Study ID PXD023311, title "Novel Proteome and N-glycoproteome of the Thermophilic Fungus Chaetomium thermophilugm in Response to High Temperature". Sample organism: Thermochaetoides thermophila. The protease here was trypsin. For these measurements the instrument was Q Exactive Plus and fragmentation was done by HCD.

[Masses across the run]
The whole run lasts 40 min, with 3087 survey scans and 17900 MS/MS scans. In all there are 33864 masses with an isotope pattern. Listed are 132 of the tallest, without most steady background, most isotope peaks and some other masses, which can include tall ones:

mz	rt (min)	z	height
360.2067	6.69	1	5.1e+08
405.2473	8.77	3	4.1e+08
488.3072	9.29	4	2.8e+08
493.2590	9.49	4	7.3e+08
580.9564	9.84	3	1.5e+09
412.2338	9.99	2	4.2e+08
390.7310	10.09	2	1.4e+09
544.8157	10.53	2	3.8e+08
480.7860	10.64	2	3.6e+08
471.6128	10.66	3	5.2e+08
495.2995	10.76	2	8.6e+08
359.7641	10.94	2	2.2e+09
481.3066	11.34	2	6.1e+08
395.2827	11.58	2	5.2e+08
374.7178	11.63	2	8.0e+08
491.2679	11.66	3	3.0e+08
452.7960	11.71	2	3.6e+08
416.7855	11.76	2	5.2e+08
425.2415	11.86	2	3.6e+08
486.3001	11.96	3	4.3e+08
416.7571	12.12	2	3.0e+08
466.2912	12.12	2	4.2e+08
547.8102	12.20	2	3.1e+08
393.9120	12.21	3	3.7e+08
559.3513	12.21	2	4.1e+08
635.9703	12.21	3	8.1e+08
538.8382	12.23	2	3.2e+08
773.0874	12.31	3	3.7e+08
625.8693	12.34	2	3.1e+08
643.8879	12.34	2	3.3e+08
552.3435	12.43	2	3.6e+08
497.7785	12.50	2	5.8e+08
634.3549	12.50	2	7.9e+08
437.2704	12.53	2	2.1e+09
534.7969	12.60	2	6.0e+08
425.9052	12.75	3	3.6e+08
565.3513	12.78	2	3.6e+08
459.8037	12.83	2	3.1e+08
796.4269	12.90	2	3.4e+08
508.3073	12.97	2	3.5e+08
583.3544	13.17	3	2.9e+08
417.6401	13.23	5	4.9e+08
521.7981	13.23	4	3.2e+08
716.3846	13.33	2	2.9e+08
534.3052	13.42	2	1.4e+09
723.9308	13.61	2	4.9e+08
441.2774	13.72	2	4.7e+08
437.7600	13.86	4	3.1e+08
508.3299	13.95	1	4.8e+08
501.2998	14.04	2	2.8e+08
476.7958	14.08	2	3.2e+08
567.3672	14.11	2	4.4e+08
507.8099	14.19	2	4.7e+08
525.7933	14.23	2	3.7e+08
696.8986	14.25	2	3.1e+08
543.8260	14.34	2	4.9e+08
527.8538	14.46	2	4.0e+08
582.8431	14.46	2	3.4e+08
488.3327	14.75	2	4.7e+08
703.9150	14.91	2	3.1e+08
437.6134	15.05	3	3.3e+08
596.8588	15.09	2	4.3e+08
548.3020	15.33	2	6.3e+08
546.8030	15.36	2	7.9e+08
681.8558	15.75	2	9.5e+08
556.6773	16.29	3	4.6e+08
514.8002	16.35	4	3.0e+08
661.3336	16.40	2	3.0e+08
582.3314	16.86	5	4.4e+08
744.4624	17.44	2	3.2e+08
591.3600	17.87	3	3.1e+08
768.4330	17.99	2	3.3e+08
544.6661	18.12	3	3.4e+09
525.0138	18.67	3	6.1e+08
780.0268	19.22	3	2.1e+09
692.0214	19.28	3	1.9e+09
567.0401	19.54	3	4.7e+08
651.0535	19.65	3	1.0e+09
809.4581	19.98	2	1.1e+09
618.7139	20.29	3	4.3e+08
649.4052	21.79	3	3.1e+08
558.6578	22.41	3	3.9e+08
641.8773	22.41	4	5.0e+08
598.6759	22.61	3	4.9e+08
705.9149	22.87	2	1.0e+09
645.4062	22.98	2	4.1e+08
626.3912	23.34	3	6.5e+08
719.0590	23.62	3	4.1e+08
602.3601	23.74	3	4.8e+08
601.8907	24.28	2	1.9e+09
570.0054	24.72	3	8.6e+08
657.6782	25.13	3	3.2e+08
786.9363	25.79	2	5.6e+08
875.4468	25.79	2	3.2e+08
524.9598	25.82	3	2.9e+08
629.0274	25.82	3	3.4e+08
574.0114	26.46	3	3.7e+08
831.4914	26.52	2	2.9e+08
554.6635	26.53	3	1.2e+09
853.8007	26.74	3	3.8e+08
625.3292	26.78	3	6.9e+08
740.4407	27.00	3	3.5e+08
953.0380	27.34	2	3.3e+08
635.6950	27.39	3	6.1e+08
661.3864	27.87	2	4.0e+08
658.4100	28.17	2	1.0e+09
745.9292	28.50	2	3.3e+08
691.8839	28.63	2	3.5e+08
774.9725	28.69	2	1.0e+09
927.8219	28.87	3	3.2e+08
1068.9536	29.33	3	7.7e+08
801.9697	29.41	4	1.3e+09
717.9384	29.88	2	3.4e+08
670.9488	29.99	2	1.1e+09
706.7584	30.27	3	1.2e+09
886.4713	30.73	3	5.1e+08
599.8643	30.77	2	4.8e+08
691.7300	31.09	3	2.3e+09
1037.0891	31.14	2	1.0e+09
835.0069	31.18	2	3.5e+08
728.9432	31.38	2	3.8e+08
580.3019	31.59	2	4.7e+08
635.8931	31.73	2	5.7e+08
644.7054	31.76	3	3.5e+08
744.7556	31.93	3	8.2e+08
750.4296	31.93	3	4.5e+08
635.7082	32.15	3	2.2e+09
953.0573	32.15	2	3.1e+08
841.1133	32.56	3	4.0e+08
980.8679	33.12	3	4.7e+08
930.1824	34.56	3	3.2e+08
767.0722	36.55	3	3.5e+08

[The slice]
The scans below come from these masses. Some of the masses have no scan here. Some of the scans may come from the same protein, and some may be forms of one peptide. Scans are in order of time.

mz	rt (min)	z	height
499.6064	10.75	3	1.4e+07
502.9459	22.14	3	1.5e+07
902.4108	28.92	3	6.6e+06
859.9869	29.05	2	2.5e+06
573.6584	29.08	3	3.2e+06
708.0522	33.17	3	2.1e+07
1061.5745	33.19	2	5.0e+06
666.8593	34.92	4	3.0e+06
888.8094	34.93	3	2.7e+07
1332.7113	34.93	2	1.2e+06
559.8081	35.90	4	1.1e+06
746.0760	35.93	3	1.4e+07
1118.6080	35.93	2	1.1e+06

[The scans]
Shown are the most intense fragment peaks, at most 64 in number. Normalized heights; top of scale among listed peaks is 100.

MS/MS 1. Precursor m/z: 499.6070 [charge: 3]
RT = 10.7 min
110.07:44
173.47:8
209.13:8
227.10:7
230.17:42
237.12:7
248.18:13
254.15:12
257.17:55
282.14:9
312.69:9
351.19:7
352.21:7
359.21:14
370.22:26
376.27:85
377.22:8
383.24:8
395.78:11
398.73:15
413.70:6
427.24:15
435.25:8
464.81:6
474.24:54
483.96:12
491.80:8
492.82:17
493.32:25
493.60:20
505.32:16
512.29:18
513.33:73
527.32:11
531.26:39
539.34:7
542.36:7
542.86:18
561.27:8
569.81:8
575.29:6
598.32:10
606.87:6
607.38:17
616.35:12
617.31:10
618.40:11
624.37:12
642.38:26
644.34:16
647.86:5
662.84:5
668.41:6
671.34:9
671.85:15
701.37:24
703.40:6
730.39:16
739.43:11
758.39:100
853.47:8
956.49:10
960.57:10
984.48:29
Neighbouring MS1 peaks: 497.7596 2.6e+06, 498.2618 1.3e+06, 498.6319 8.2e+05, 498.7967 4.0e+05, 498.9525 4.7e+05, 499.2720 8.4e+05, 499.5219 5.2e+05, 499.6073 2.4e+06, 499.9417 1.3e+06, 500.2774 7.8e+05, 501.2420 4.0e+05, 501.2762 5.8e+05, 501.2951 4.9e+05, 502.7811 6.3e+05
Explained peaks: y(1) +K(+229.16) (376.27) | y(2) +H (513.33) | y(2)²⁺ (257.17) | y(3) +E (642.38) | y(4) +P (739.43) | y(4)²⁺ (370.22) | y(5)²⁺ +G (398.73) | y(6) +G (853.47) | y(6)²⁺ (427.24) | y(8)²⁺ +GL (512.29) | y(9)²⁺ +N(+0.98) (569.81) | b(1) +(+229.16)-E (359.21) | b(2) +N(+0.98) (474.24) | b(3) +G (531.26) | b(4) +L (644.34) | b(5) +G (701.37) | b(6) +G (758.39) | b(8) +PE (984.48) | b(9)²⁺ +H (561.27) | y(3)-H2O (624.37) | y(3)-H2O²⁺ (312.69) | a(4) (616.35) | a(6) (730.39) | a(8) (956.49) | precursor-H2O³⁺ (493.60) | internal-PE (227.10) | imm H (110.07) | cleaved tag (230.17)
Best hit: (+229.16)-EN(+0.98)GLGGPEHK(+229.16) 0.99

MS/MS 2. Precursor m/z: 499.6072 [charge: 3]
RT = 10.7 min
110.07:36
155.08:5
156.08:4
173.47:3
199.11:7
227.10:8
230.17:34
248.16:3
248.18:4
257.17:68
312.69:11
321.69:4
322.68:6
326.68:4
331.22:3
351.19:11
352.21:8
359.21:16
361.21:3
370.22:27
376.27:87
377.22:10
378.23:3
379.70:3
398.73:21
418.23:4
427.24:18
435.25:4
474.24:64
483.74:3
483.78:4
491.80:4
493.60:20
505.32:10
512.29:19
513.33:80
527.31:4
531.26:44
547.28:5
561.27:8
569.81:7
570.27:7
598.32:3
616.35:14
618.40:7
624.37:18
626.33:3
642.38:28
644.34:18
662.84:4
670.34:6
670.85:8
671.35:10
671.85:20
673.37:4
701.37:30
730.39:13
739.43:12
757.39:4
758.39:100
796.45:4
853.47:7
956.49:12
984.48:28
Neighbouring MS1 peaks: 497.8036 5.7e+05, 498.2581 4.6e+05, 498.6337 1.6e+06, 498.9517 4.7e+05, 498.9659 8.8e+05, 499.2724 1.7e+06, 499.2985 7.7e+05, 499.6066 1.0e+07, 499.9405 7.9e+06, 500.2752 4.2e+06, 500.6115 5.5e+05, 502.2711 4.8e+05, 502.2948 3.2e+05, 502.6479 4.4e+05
The same precursor as scan 1 and at about the same time. Recurring here: that scan's y(3), y(4), y(4)²⁺, y(5)²⁺, y(6), y(6)²⁺, y(8)²⁺ and y(9)²⁺.
Explained peaks: y(1) +K(+229.16) (376.27) | y(2) +H (513.33) | y(2)²⁺ (257.17) | y(3) +E (642.38) | y(3)²⁺ (321.69) | y(4) +P (739.43) | y(4)²⁺ (370.22) | y(5) +G (796.45) | y(5)²⁺ (398.73) | y(6) +G (853.47) | y(6)²⁺ (427.24) | y(7)²⁺ +L (483.78) | y(8)²⁺ +G (512.29) | y(9)²⁺ +N(+0.98) (569.81) | b(1) +(+229.16)-E (359.21) | b(2) +N(+0.98) (474.24) | b(3) +G (531.26) | b(4) +L (644.34) | b(5) +G (701.37) | b(6) +G (758.39) | b(8) +PE (984.48) | b(9)²⁺ +H (561.27) | y(3)-H2O (624.37) | y(3)-H2O²⁺ (312.69) | y(4)-H2O²⁺ (361.21) | y(6)-H2O²⁺ (418.23) | a(1) (331.22) | a(4) (616.35) | a(5) (673.37) | a(6) (730.39) | a(8) (956.49) | precursor-H2O³⁺ (493.60) | internal-GP (155.08) | internal-PE-CO (199.11) | internal-PE (227.10) | imm H (110.07) | cleaved tag (230.17)
Best hit: (+229.16)-EN(+0.98)GLGGPEHK(+229.16) 0.99

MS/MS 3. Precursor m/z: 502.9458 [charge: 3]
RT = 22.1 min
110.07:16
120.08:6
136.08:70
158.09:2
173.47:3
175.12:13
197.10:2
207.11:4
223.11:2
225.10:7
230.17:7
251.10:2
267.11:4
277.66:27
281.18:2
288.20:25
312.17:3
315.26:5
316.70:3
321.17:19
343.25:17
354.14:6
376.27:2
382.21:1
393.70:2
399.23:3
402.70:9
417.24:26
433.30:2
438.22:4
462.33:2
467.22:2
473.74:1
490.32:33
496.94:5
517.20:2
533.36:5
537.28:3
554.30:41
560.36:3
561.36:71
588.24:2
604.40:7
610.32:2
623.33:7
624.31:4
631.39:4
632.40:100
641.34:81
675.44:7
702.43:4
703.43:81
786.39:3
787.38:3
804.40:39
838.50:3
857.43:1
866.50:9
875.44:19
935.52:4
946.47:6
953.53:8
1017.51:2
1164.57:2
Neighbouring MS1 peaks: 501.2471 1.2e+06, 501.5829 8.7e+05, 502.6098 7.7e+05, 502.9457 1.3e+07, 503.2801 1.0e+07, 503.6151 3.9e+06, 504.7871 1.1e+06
Explained peaks: y(1) +R (175.12) | y(2) +L (288.20) | y(3) +E (417.24) | y(4) +H (554.30) | y(4)²⁺ (277.66) | y(5) +S (641.34) | y(5)²⁺ (321.17) | y(6) +Y (804.40) | y(6)²⁺ (402.70) | y(7) +A (875.44) | y(7)²⁺ (438.22) | y(8) +A (946.47) | y(8)²⁺ (473.74) | y(9) +A (1017.51) | y(10) +F (1164.57) | b(1) +(+229.16)-I (343.25) | b(2) +F (490.32) | b(3) +A (561.36) | b(4) +A (632.40) | b(5) +A (703.43) | b(6) +Y (866.50) | b(7) +S (953.53) | b(9)²⁺ +HE (610.32) | y(1)-NH3 (158.09) | y(3)-H2O (399.23) | y(4)-NH3 (537.28) | y(5)-H2O (623.33) | y(5)-NH3 (624.31) | y(5)-H2O²⁺ (312.17) | y(6)-H2O (786.39) | y(6)-NH3 (787.38) | y(6)-H2O²⁺ (393.70) | y(7)-H2O (857.43) | b(7)-H2O (935.52) | a(1) (315.26) | a(2) (462.33) | a(3) (533.36) | a(4) (604.40) | a(5) (675.44) | a(6) (838.50) | precursor-H2O³⁺ (496.94) | internal-SH-CO (197.10) | internal-YS-CO (223.11) | internal-SH (225.10) | internal-YS (251.10) | internal-HE (267.11) | internal-SHE (354.14) | internal-SHEL (467.22) | internal-YSHE (517.20) | imm H (110.07) | imm F (120.08) | imm Y (136.08) | cleaved tag (230.17)
Best hit: (+229.16)-IFAAAYSHELR 0.99

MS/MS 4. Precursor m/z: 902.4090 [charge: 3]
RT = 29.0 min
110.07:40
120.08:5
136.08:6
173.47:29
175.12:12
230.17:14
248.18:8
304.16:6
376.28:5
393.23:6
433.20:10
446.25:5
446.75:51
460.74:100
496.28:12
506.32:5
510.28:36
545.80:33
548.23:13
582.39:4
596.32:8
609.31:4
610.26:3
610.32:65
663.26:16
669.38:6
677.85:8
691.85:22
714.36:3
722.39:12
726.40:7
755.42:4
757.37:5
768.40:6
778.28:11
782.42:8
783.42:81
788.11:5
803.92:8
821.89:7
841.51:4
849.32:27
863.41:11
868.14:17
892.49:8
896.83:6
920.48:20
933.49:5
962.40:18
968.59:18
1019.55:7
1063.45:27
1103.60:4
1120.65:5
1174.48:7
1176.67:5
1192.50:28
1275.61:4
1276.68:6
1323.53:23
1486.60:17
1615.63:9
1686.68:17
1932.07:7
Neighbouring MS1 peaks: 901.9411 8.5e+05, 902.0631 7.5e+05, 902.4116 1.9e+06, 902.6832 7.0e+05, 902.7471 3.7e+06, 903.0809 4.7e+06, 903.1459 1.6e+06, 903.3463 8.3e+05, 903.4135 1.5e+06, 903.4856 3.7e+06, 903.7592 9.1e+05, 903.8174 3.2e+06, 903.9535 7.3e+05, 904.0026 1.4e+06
Explained peaks: y(1) +R (175.12) | y(2) +E (304.16) | y(3) +E (433.20) | y(4) +D (548.23) | y(5) +D (663.26) | y(6) +D (778.28) | y(7) +A (849.32) | y(8) +L (962.40) | y(9) +T (1063.45) | y(10) +E (1192.50) | y(11) +M (1323.53) | y(12) +Y (1486.60) | y(13) +E (1615.63) | y(14) +A (1686.68) | b(1) +(+229.16)-Y (393.23) | b(2) +I (506.32) | b(3) +Y (669.38) | b(4) +G (726.40) | b(5) +G (783.42) | b(6) +H (920.48) | b(6)²⁺ (460.74) | b(7) +V (1019.55) | b(7)²⁺ (510.28) | b(8)²⁺ +A (545.80) | b(9)²⁺ +E (610.32) | b(10)²⁺ +Y (691.85) | b(11)²⁺ +M (757.37) | b(12)²⁺ +E (821.89) | y(10)-H2O (1174.48) | b(13)-H2O²⁺ (863.41) | a(5) (755.42) | a(6) (892.49) | imm H (110.07) | imm Y (136.08) | cleaved tag (230.17)
Best hit: (+229.16)-YIYGGHVAEYMETLADDDEER 0.99

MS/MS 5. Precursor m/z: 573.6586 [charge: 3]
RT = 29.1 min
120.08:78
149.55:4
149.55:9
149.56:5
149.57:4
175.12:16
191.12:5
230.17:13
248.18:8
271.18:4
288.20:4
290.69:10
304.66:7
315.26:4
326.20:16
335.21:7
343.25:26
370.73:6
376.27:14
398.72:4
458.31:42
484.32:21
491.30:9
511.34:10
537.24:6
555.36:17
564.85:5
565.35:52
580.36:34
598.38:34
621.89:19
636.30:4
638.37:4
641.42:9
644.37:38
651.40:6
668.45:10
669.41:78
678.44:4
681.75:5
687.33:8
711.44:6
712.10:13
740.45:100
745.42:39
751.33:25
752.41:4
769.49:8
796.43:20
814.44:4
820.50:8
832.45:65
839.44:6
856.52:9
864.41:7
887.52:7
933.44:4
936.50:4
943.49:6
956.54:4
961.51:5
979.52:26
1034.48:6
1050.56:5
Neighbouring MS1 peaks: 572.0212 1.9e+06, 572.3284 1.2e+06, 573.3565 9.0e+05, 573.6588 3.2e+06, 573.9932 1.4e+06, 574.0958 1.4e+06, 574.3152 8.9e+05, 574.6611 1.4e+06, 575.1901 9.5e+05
Explained peaks: y(1) +R (175.12) | y(2) +I (288.20) | y(4) +GL (458.31) | y(6) +AD (644.37) | y(7) +T (745.42) | y(8) +S (832.45) | y(9) +F (979.52) | y(10) +A (1050.56) | b(1) +(+229.16)-L (343.25) | b(3) +PA (511.34) | b(4) +S (598.38) | b(5) +A (669.41) | b(6) +A (740.45) | b(7) +F (887.52) | y(2)-NH3 (271.18) | y(8)-H2O (814.44) | y(9)-H2O (961.51) | b(4)-H2O (580.36) | b(5)-H2O (651.40) | b(8)-H2O (956.54) | a(1) (315.26) | a(5) (641.42) | imm F (120.08) | cleaved tag (230.17)
Best hit: (+229.16)-LPASAAFSTADGLIR 0.99

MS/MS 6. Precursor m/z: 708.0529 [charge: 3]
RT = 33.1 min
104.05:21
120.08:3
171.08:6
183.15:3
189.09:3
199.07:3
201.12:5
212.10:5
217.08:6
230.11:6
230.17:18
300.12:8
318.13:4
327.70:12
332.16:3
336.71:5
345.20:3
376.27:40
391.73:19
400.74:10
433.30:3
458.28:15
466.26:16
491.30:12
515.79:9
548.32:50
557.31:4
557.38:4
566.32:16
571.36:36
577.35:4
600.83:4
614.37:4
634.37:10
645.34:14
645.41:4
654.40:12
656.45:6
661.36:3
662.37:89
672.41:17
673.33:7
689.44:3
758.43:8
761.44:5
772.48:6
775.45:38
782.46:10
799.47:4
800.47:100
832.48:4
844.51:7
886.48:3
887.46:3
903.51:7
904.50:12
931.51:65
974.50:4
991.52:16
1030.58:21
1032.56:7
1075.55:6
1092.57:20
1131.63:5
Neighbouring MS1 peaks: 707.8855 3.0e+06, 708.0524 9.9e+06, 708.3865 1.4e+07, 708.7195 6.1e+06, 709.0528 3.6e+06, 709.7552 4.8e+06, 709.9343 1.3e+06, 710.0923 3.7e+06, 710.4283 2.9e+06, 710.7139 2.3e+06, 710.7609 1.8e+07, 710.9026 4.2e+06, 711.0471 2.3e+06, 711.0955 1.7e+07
Explained peaks: y(1) +K(+229.16) (376.27) | y(2) +D (491.30) | y(3) +G (548.32) | y(4) +N (662.37) | y(5) +I (775.45) | y(6) +E (904.50) | y(7) +S (991.52) | y(8) +T (1092.57) | b(1) +(+229.16)-D (345.20) | b(2) +I (458.28) | b(3) +I (571.36) | b(4) +T (672.41) | b(5) +Q (800.47) | b(6) +M (931.51) | b(7) +V (1030.58) | b(8) +T (1131.63) | y(4)-NH3 (645.34) | y(5)-NH3 (758.43) | y(6)-H2O (886.48) | y(6)-NH3 (887.46) | y(7)-NH3 (974.50) | y(8)-NH3 (1075.55) | b(4)-H2O (654.40) | b(5)-H2O (782.46) | a(5) (772.48) | a(6) (903.51) | internal-TS-H2O (171.08) | internal-TS (189.09) | internal-SE-H2O (199.07) | internal-VT (201.12) | internal-TQ-H2O (212.10) | internal-SE (217.08) | internal-TQ (230.11) | internal-TSE-H2O (300.12) | internal-TSE (318.13) | internal-MVT (332.16) | imm M (104.05) | cleaved tag (230.17)
Best hit: (+229.16)-DIITQMVTSEINGDK(+229.16) 0.99

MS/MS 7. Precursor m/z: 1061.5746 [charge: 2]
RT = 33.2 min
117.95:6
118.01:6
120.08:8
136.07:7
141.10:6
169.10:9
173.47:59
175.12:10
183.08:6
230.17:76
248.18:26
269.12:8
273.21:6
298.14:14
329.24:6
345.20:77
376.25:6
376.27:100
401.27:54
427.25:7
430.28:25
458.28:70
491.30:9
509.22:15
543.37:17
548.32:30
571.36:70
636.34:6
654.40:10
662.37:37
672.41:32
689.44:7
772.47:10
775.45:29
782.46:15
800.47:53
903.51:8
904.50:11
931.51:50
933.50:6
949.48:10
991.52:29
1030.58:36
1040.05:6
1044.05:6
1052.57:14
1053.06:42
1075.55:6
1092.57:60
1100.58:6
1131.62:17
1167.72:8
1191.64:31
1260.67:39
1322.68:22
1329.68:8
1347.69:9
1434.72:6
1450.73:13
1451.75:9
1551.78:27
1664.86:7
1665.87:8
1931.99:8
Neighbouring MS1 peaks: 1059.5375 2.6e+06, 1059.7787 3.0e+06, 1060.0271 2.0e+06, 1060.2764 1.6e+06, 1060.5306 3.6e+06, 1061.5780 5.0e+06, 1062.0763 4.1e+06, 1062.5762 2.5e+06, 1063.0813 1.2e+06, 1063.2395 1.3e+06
Same neutral mass as scan 6, in a different charge state and at about the same time. The peaks in common include that scan's y(1), y(2), y(3), y(4), y(5), y(6), y(7) and y(8).
Explained peaks: y(1) +K(+229.16) (376.27) | y(2) +D (491.30) | y(3) +G (548.32) | y(4) +N (662.37) | y(5) +I (775.45) | y(6) +E (904.50) | y(7) +S (991.52) | y(8) +T (1092.57) | y(9) +V (1191.64) | y(10) +M (1322.68) | y(11) +Q (1450.73) | y(12) +T (1551.78) | y(13) +I (1664.86) | b(1) +(+229.16)-D (345.20) | b(2) +I (458.28) | b(3) +I (571.36) | b(4) +T (672.41) | b(5) +Q (800.47) | b(6) +M (931.51) | b(7) +V (1030.58) | b(8) +T (1131.62) | b(10) +SE (1347.69) | y(8)-NH3 (1075.55) | b(4)-H2O (654.40) | b(5)-H2O (782.46) | b(10)-H2O (1329.68) | a(2) (430.28) | a(3) (543.37) | a(5) (772.47) | precursor-H2O²⁺ (1052.57) | precursor-NH3²⁺ (1053.06) | cleaved tag (230.17) | y(13)+i (1665.87)
Best hit: (+229.16)-DIITQMVTSEINGDK(+229.16) 0.99

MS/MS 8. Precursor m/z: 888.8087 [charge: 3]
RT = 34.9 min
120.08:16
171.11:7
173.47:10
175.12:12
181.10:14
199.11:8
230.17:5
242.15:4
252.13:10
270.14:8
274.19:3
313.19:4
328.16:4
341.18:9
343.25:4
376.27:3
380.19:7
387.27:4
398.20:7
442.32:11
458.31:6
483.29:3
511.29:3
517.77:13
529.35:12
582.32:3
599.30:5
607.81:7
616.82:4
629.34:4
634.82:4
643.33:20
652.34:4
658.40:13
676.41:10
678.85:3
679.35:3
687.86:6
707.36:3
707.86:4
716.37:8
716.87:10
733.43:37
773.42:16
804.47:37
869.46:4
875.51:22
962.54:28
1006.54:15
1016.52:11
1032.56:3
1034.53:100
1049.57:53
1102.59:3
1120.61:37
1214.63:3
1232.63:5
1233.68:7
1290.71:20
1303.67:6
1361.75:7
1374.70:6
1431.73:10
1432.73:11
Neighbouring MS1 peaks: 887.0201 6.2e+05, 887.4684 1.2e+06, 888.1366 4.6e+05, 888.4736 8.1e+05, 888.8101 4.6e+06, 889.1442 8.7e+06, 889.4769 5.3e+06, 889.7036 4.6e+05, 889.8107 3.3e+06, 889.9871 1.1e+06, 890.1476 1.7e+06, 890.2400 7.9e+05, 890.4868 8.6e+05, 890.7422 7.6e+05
Explained peaks: y(1) +R (175.12) | y(2) +V (274.19) | y(3) +L (387.27) | y(4) +A (458.31) | y(6) +FA (676.41) | y(7) +G (733.43) | y(8) +A (804.47) | y(9) +A (875.51) | y(10) +S (962.54) | y(11) +S (1049.57) | y(12) +A (1120.61) | y(13) +L (1233.68) | y(14) +G (1290.71) | y(15) +A (1361.75) | b(1) +(+229.16)-I (343.25) | b(2) +V (442.32) | b(4) +SE (658.40) | b(5) +N(+0.98) (773.42) | b(7) +NF (1034.53) | b(9) +PT (1232.63) | b(10) +A (1303.67) | b(11) +A (1374.70) | b(12) +G (1431.73) | y(12)-H2O (1102.59) | b(6)-H2O (869.46) | b(7)-H2O (1016.52) | b(9)-H2O (1214.63) | a(7) (1006.54) | internal-GL (171.11) | internal-PT-H2O (181.10) | internal-PT (199.11) | internal-AGL (242.15) | internal-PTA-H2O (252.13) | internal-PTA (270.14) | internal-AAGL (313.19) | internal-PTAA (341.18) | internal-PTAAG (398.20) | internal-PTAAGL (511.29) | imm F (120.08) | cleaved tag (230.17) | b(12)+i (1432.73)
Best hit: (+229.16)-IVSEN(+0.98)NFPTAAGLASSAAGFAALVR 0.98

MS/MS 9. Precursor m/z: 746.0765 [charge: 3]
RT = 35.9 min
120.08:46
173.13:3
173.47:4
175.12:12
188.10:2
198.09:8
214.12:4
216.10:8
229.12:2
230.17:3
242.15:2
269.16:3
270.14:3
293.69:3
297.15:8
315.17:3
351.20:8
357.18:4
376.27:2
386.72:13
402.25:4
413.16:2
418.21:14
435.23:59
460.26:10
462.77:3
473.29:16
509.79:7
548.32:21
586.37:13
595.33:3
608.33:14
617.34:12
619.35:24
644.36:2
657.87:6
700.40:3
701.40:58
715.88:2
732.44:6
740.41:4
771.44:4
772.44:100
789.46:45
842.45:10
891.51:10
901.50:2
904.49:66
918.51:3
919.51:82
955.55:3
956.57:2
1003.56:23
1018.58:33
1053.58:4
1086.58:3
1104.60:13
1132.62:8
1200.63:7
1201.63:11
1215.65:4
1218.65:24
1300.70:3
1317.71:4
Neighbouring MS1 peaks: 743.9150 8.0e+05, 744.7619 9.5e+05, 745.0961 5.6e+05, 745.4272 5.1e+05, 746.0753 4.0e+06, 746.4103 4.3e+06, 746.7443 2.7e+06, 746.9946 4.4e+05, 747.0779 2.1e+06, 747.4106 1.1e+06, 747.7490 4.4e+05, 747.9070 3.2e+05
Explained peaks: y(1) +R (175.12) | y(3) +PY (435.23) | y(4) +I (548.32) | y(5) +A (619.35) | y(6) +L (732.44) | y(7) +G (789.46) | y(8) +D (904.49) | y(9) +V (1003.56) | y(10) +T (1104.60) | y(11) +N (1218.65) | y(12) +V (1317.71) | b(2) +(+229.16)-TA (402.25) | b(3) +A (473.29) | b(4) +I (586.37) | b(5) +D (701.40) | b(6) +A (772.44) | b(7) +F (919.51) | b(8) +V (1018.58) | b(9) +N (1132.62) | y(3)-NH3 (418.21) | y(7)-NH3²⁺ (386.72) | y(11)-H2O (1200.63) | y(11)-NH3 (1201.63) | y(12)-NH3 (1300.70) | b(7)-H2O (901.50) | b(10)-H2O (1215.65) | a(7) (891.51) | internal-NT-CO (188.10) | internal-NT-H2O (198.09) | internal-VN (214.12) | internal-NT (216.10) | internal-ID (229.12) | internal-GLA (242.15) | internal-VNT-H2O (297.15) | internal-VNT (315.17) | internal-DGLA (357.18) | imm F (120.08) | cleaved tag (230.17)
Best hit: (+229.16)-TAAIDAFVNTVDGLAIPYR 0.99

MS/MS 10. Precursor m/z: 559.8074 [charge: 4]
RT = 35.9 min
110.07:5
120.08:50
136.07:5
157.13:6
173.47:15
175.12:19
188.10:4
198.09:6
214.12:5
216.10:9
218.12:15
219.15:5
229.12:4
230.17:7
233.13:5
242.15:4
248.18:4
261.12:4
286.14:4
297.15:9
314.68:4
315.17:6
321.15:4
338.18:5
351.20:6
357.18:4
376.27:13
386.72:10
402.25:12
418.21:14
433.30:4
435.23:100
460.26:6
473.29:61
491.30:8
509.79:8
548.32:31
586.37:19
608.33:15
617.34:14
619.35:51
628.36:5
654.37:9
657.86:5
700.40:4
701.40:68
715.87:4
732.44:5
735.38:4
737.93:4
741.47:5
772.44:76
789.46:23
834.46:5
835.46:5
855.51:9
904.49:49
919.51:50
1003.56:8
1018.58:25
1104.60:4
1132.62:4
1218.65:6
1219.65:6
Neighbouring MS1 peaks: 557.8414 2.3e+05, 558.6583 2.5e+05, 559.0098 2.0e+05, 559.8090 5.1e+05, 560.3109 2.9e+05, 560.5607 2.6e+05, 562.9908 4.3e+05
The same neutral mass as scan 9, at another charge and at about the same time. The peaks in common include that scan's y(4), y(5), y(6), y(7), y(8), y(9), y(10) and y(11).
Explained peaks: y(1) +R (175.12) | y(2) +Y (338.18) | y(3) +P (435.23) | y(3)²⁺ (218.12) | y(4) +I (548.32) | y(5) +A (619.35) | y(6) +L (732.44) | y(7) +G (789.46) | y(8) +D (904.49) | y(9) +V (1003.56) | y(10) +T (1104.60) | y(11) +N (1218.65) | b(2) +(+229.16)-TA (402.25) | b(3) +A (473.29) | b(4) +I (586.37) | b(5) +D (701.40) | b(6) +A (772.44) | b(7) +F (919.51) | b(8) +V (1018.58) | b(9) +N (1132.62) | y(2)-NH3 (321.15) | y(3)-NH3 (418.21) | y(7)-NH3²⁺ (386.72) | internal-NT-CO (188.10) | internal-NT-H2O (198.09) | internal-VN (214.12) | internal-NT (216.10) | internal-ID (229.12) | internal-PY-CO (233.13) | internal-GLA (242.15) | internal-PY (261.12) | internal-DGL (286.14) | internal-VNT-H2O (297.15) | internal-VNT (315.17) | internal-DGLA (357.18) | imm F (120.08) | imm Y (136.07) | cleaved tag (230.17) | y(11)+i (1219.65)
Best hit: (+229.16)-TAAIDAFVNTVDGLAIPYR 0.99

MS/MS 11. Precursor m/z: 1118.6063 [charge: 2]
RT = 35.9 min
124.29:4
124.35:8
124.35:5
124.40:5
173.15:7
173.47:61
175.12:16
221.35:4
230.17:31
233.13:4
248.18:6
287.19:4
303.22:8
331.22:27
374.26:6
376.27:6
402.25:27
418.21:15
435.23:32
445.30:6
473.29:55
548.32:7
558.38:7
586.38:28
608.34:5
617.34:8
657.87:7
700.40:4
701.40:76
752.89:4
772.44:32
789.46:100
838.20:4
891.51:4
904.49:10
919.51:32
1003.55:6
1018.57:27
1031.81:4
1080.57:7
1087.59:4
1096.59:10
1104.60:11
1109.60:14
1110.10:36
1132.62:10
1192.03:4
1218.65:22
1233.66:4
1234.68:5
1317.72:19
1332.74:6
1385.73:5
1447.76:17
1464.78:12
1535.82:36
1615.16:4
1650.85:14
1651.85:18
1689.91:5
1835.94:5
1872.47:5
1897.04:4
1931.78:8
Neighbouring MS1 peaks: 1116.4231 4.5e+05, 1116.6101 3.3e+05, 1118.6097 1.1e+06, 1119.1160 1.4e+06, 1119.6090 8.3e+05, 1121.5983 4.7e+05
The same neutral mass as scan 10, at another charge and at about the same time. Recurring here: scan 10's y(1), y(3), y(4), y(7), y(8), y(9), y(10) and y(11).
Explained peaks: y(1) +R (175.12) | y(3) +PY (435.23) | y(4) +I (548.32) | y(7) +GLA (789.46) | y(8) +D (904.49) | y(9) +V (1003.55) | y(10) +T (1104.60) | y(11) +N (1218.65) | y(12) +V (1317.72) | y(13) +F (1464.78) | y(14) +A (1535.82) | y(15) +D (1650.85) | b(1) +(+229.16)-T (331.22) | b(2) +A (402.25) | b(3) +A (473.29) | b(4) +I (586.38) | b(5) +D (701.40) | b(6) +A (772.44) | b(7) +F (919.51) | b(8) +V (1018.57) | b(9) +N (1132.62) | b(10) +T (1233.66) | b(11) +V (1332.74) | b(12) +D (1447.76) | y(3)-NH3 (418.21) | a(1) (303.22) | a(2) (374.26) | a(3) (445.30) | a(4) (558.38) | a(7) (891.51) | precursor-H2O²⁺ (1109.60) | precursor-NH3²⁺ (1110.10) | cleaved tag (230.17) | y(15)+i (1651.85)
Best hit: (+229.16)-TAAIDAFVNTVDGLAIPYR 0.99

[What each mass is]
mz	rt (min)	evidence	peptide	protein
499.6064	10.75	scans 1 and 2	(+229.16)-EN(+0.98)GLGGPEHK(+229.16)	AB hydrolase-1 domain-containing protein (G0RYS6)
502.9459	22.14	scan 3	(+229.16)-IFAAAYSHELR	HT_0063640
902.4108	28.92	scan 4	(+229.16)-YIYGGHVAEYMETLADDDEER	HT_0063640
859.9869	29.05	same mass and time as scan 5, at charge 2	(+229.16)-LPASAAFSTADGLIR	AB hydrolase-1 domain-containing protein (G0RYS6)
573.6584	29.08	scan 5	(+229.16)-LPASAAFSTADGLIR	AB hydrolase-1 domain-containing protein (G0RYS6)
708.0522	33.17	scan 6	(+229.16)-DIITQMVTSEINGDK(+229.16)	HT_0063640
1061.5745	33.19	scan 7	(+229.16)-DIITQMVTSEINGDK(+229.16)	HT_0063640
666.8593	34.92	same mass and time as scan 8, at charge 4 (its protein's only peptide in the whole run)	(+229.16)-IVSEN(+0.98)NFPTAAGLASSAAGFAALVR	Diphosphomevalonate decarboxylase (G0S3G3) (rests on one peptide)
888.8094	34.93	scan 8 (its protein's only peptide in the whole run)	(+229.16)-IVSEN(+0.98)NFPTAAGLASSAAGFAALVR	Diphosphomevalonate decarboxylase (G0S3G3) (rests on one peptide)
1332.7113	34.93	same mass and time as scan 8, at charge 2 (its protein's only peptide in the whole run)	(+229.16)-IVSEN(+0.98)NFPTAAGLASSAAGFAALVR	Diphosphomevalonate decarboxylase (G0S3G3) (rests on one peptide)
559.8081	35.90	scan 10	(+229.16)-TAAIDAFVNTVDGLAIPYR	AB hydrolase-1 domain-containing protein (G0RYS6)
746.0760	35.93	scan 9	(+229.16)-TAAIDAFVNTVDGLAIPYR	AB hydrolase-1 domain-containing protein (G0RYS6)
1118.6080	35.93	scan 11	(+229.16)-TAAIDAFVNTVDGLAIPYR	AB hydrolase-1 domain-containing protein (G0RYS6)

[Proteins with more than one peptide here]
- Scans 1, 2, 5, 9, 10 and 11: 3 peptides of AB hydrolase-1 domain-containing protein (CTHT_0007740, G0RYS6, Chaetomium thermophilum). These scans cover residues 194-203, 246-260 and 267-285 of its 542 residues.
- Scans 3, 4, 6 and 7: 3 peptides of Large ribosomal subunit protein uL18 (HT_0063640, G0SEG2, Chaetomium thermophilum). These scans cover residues 59-84 and 201-221 of its 304 residues.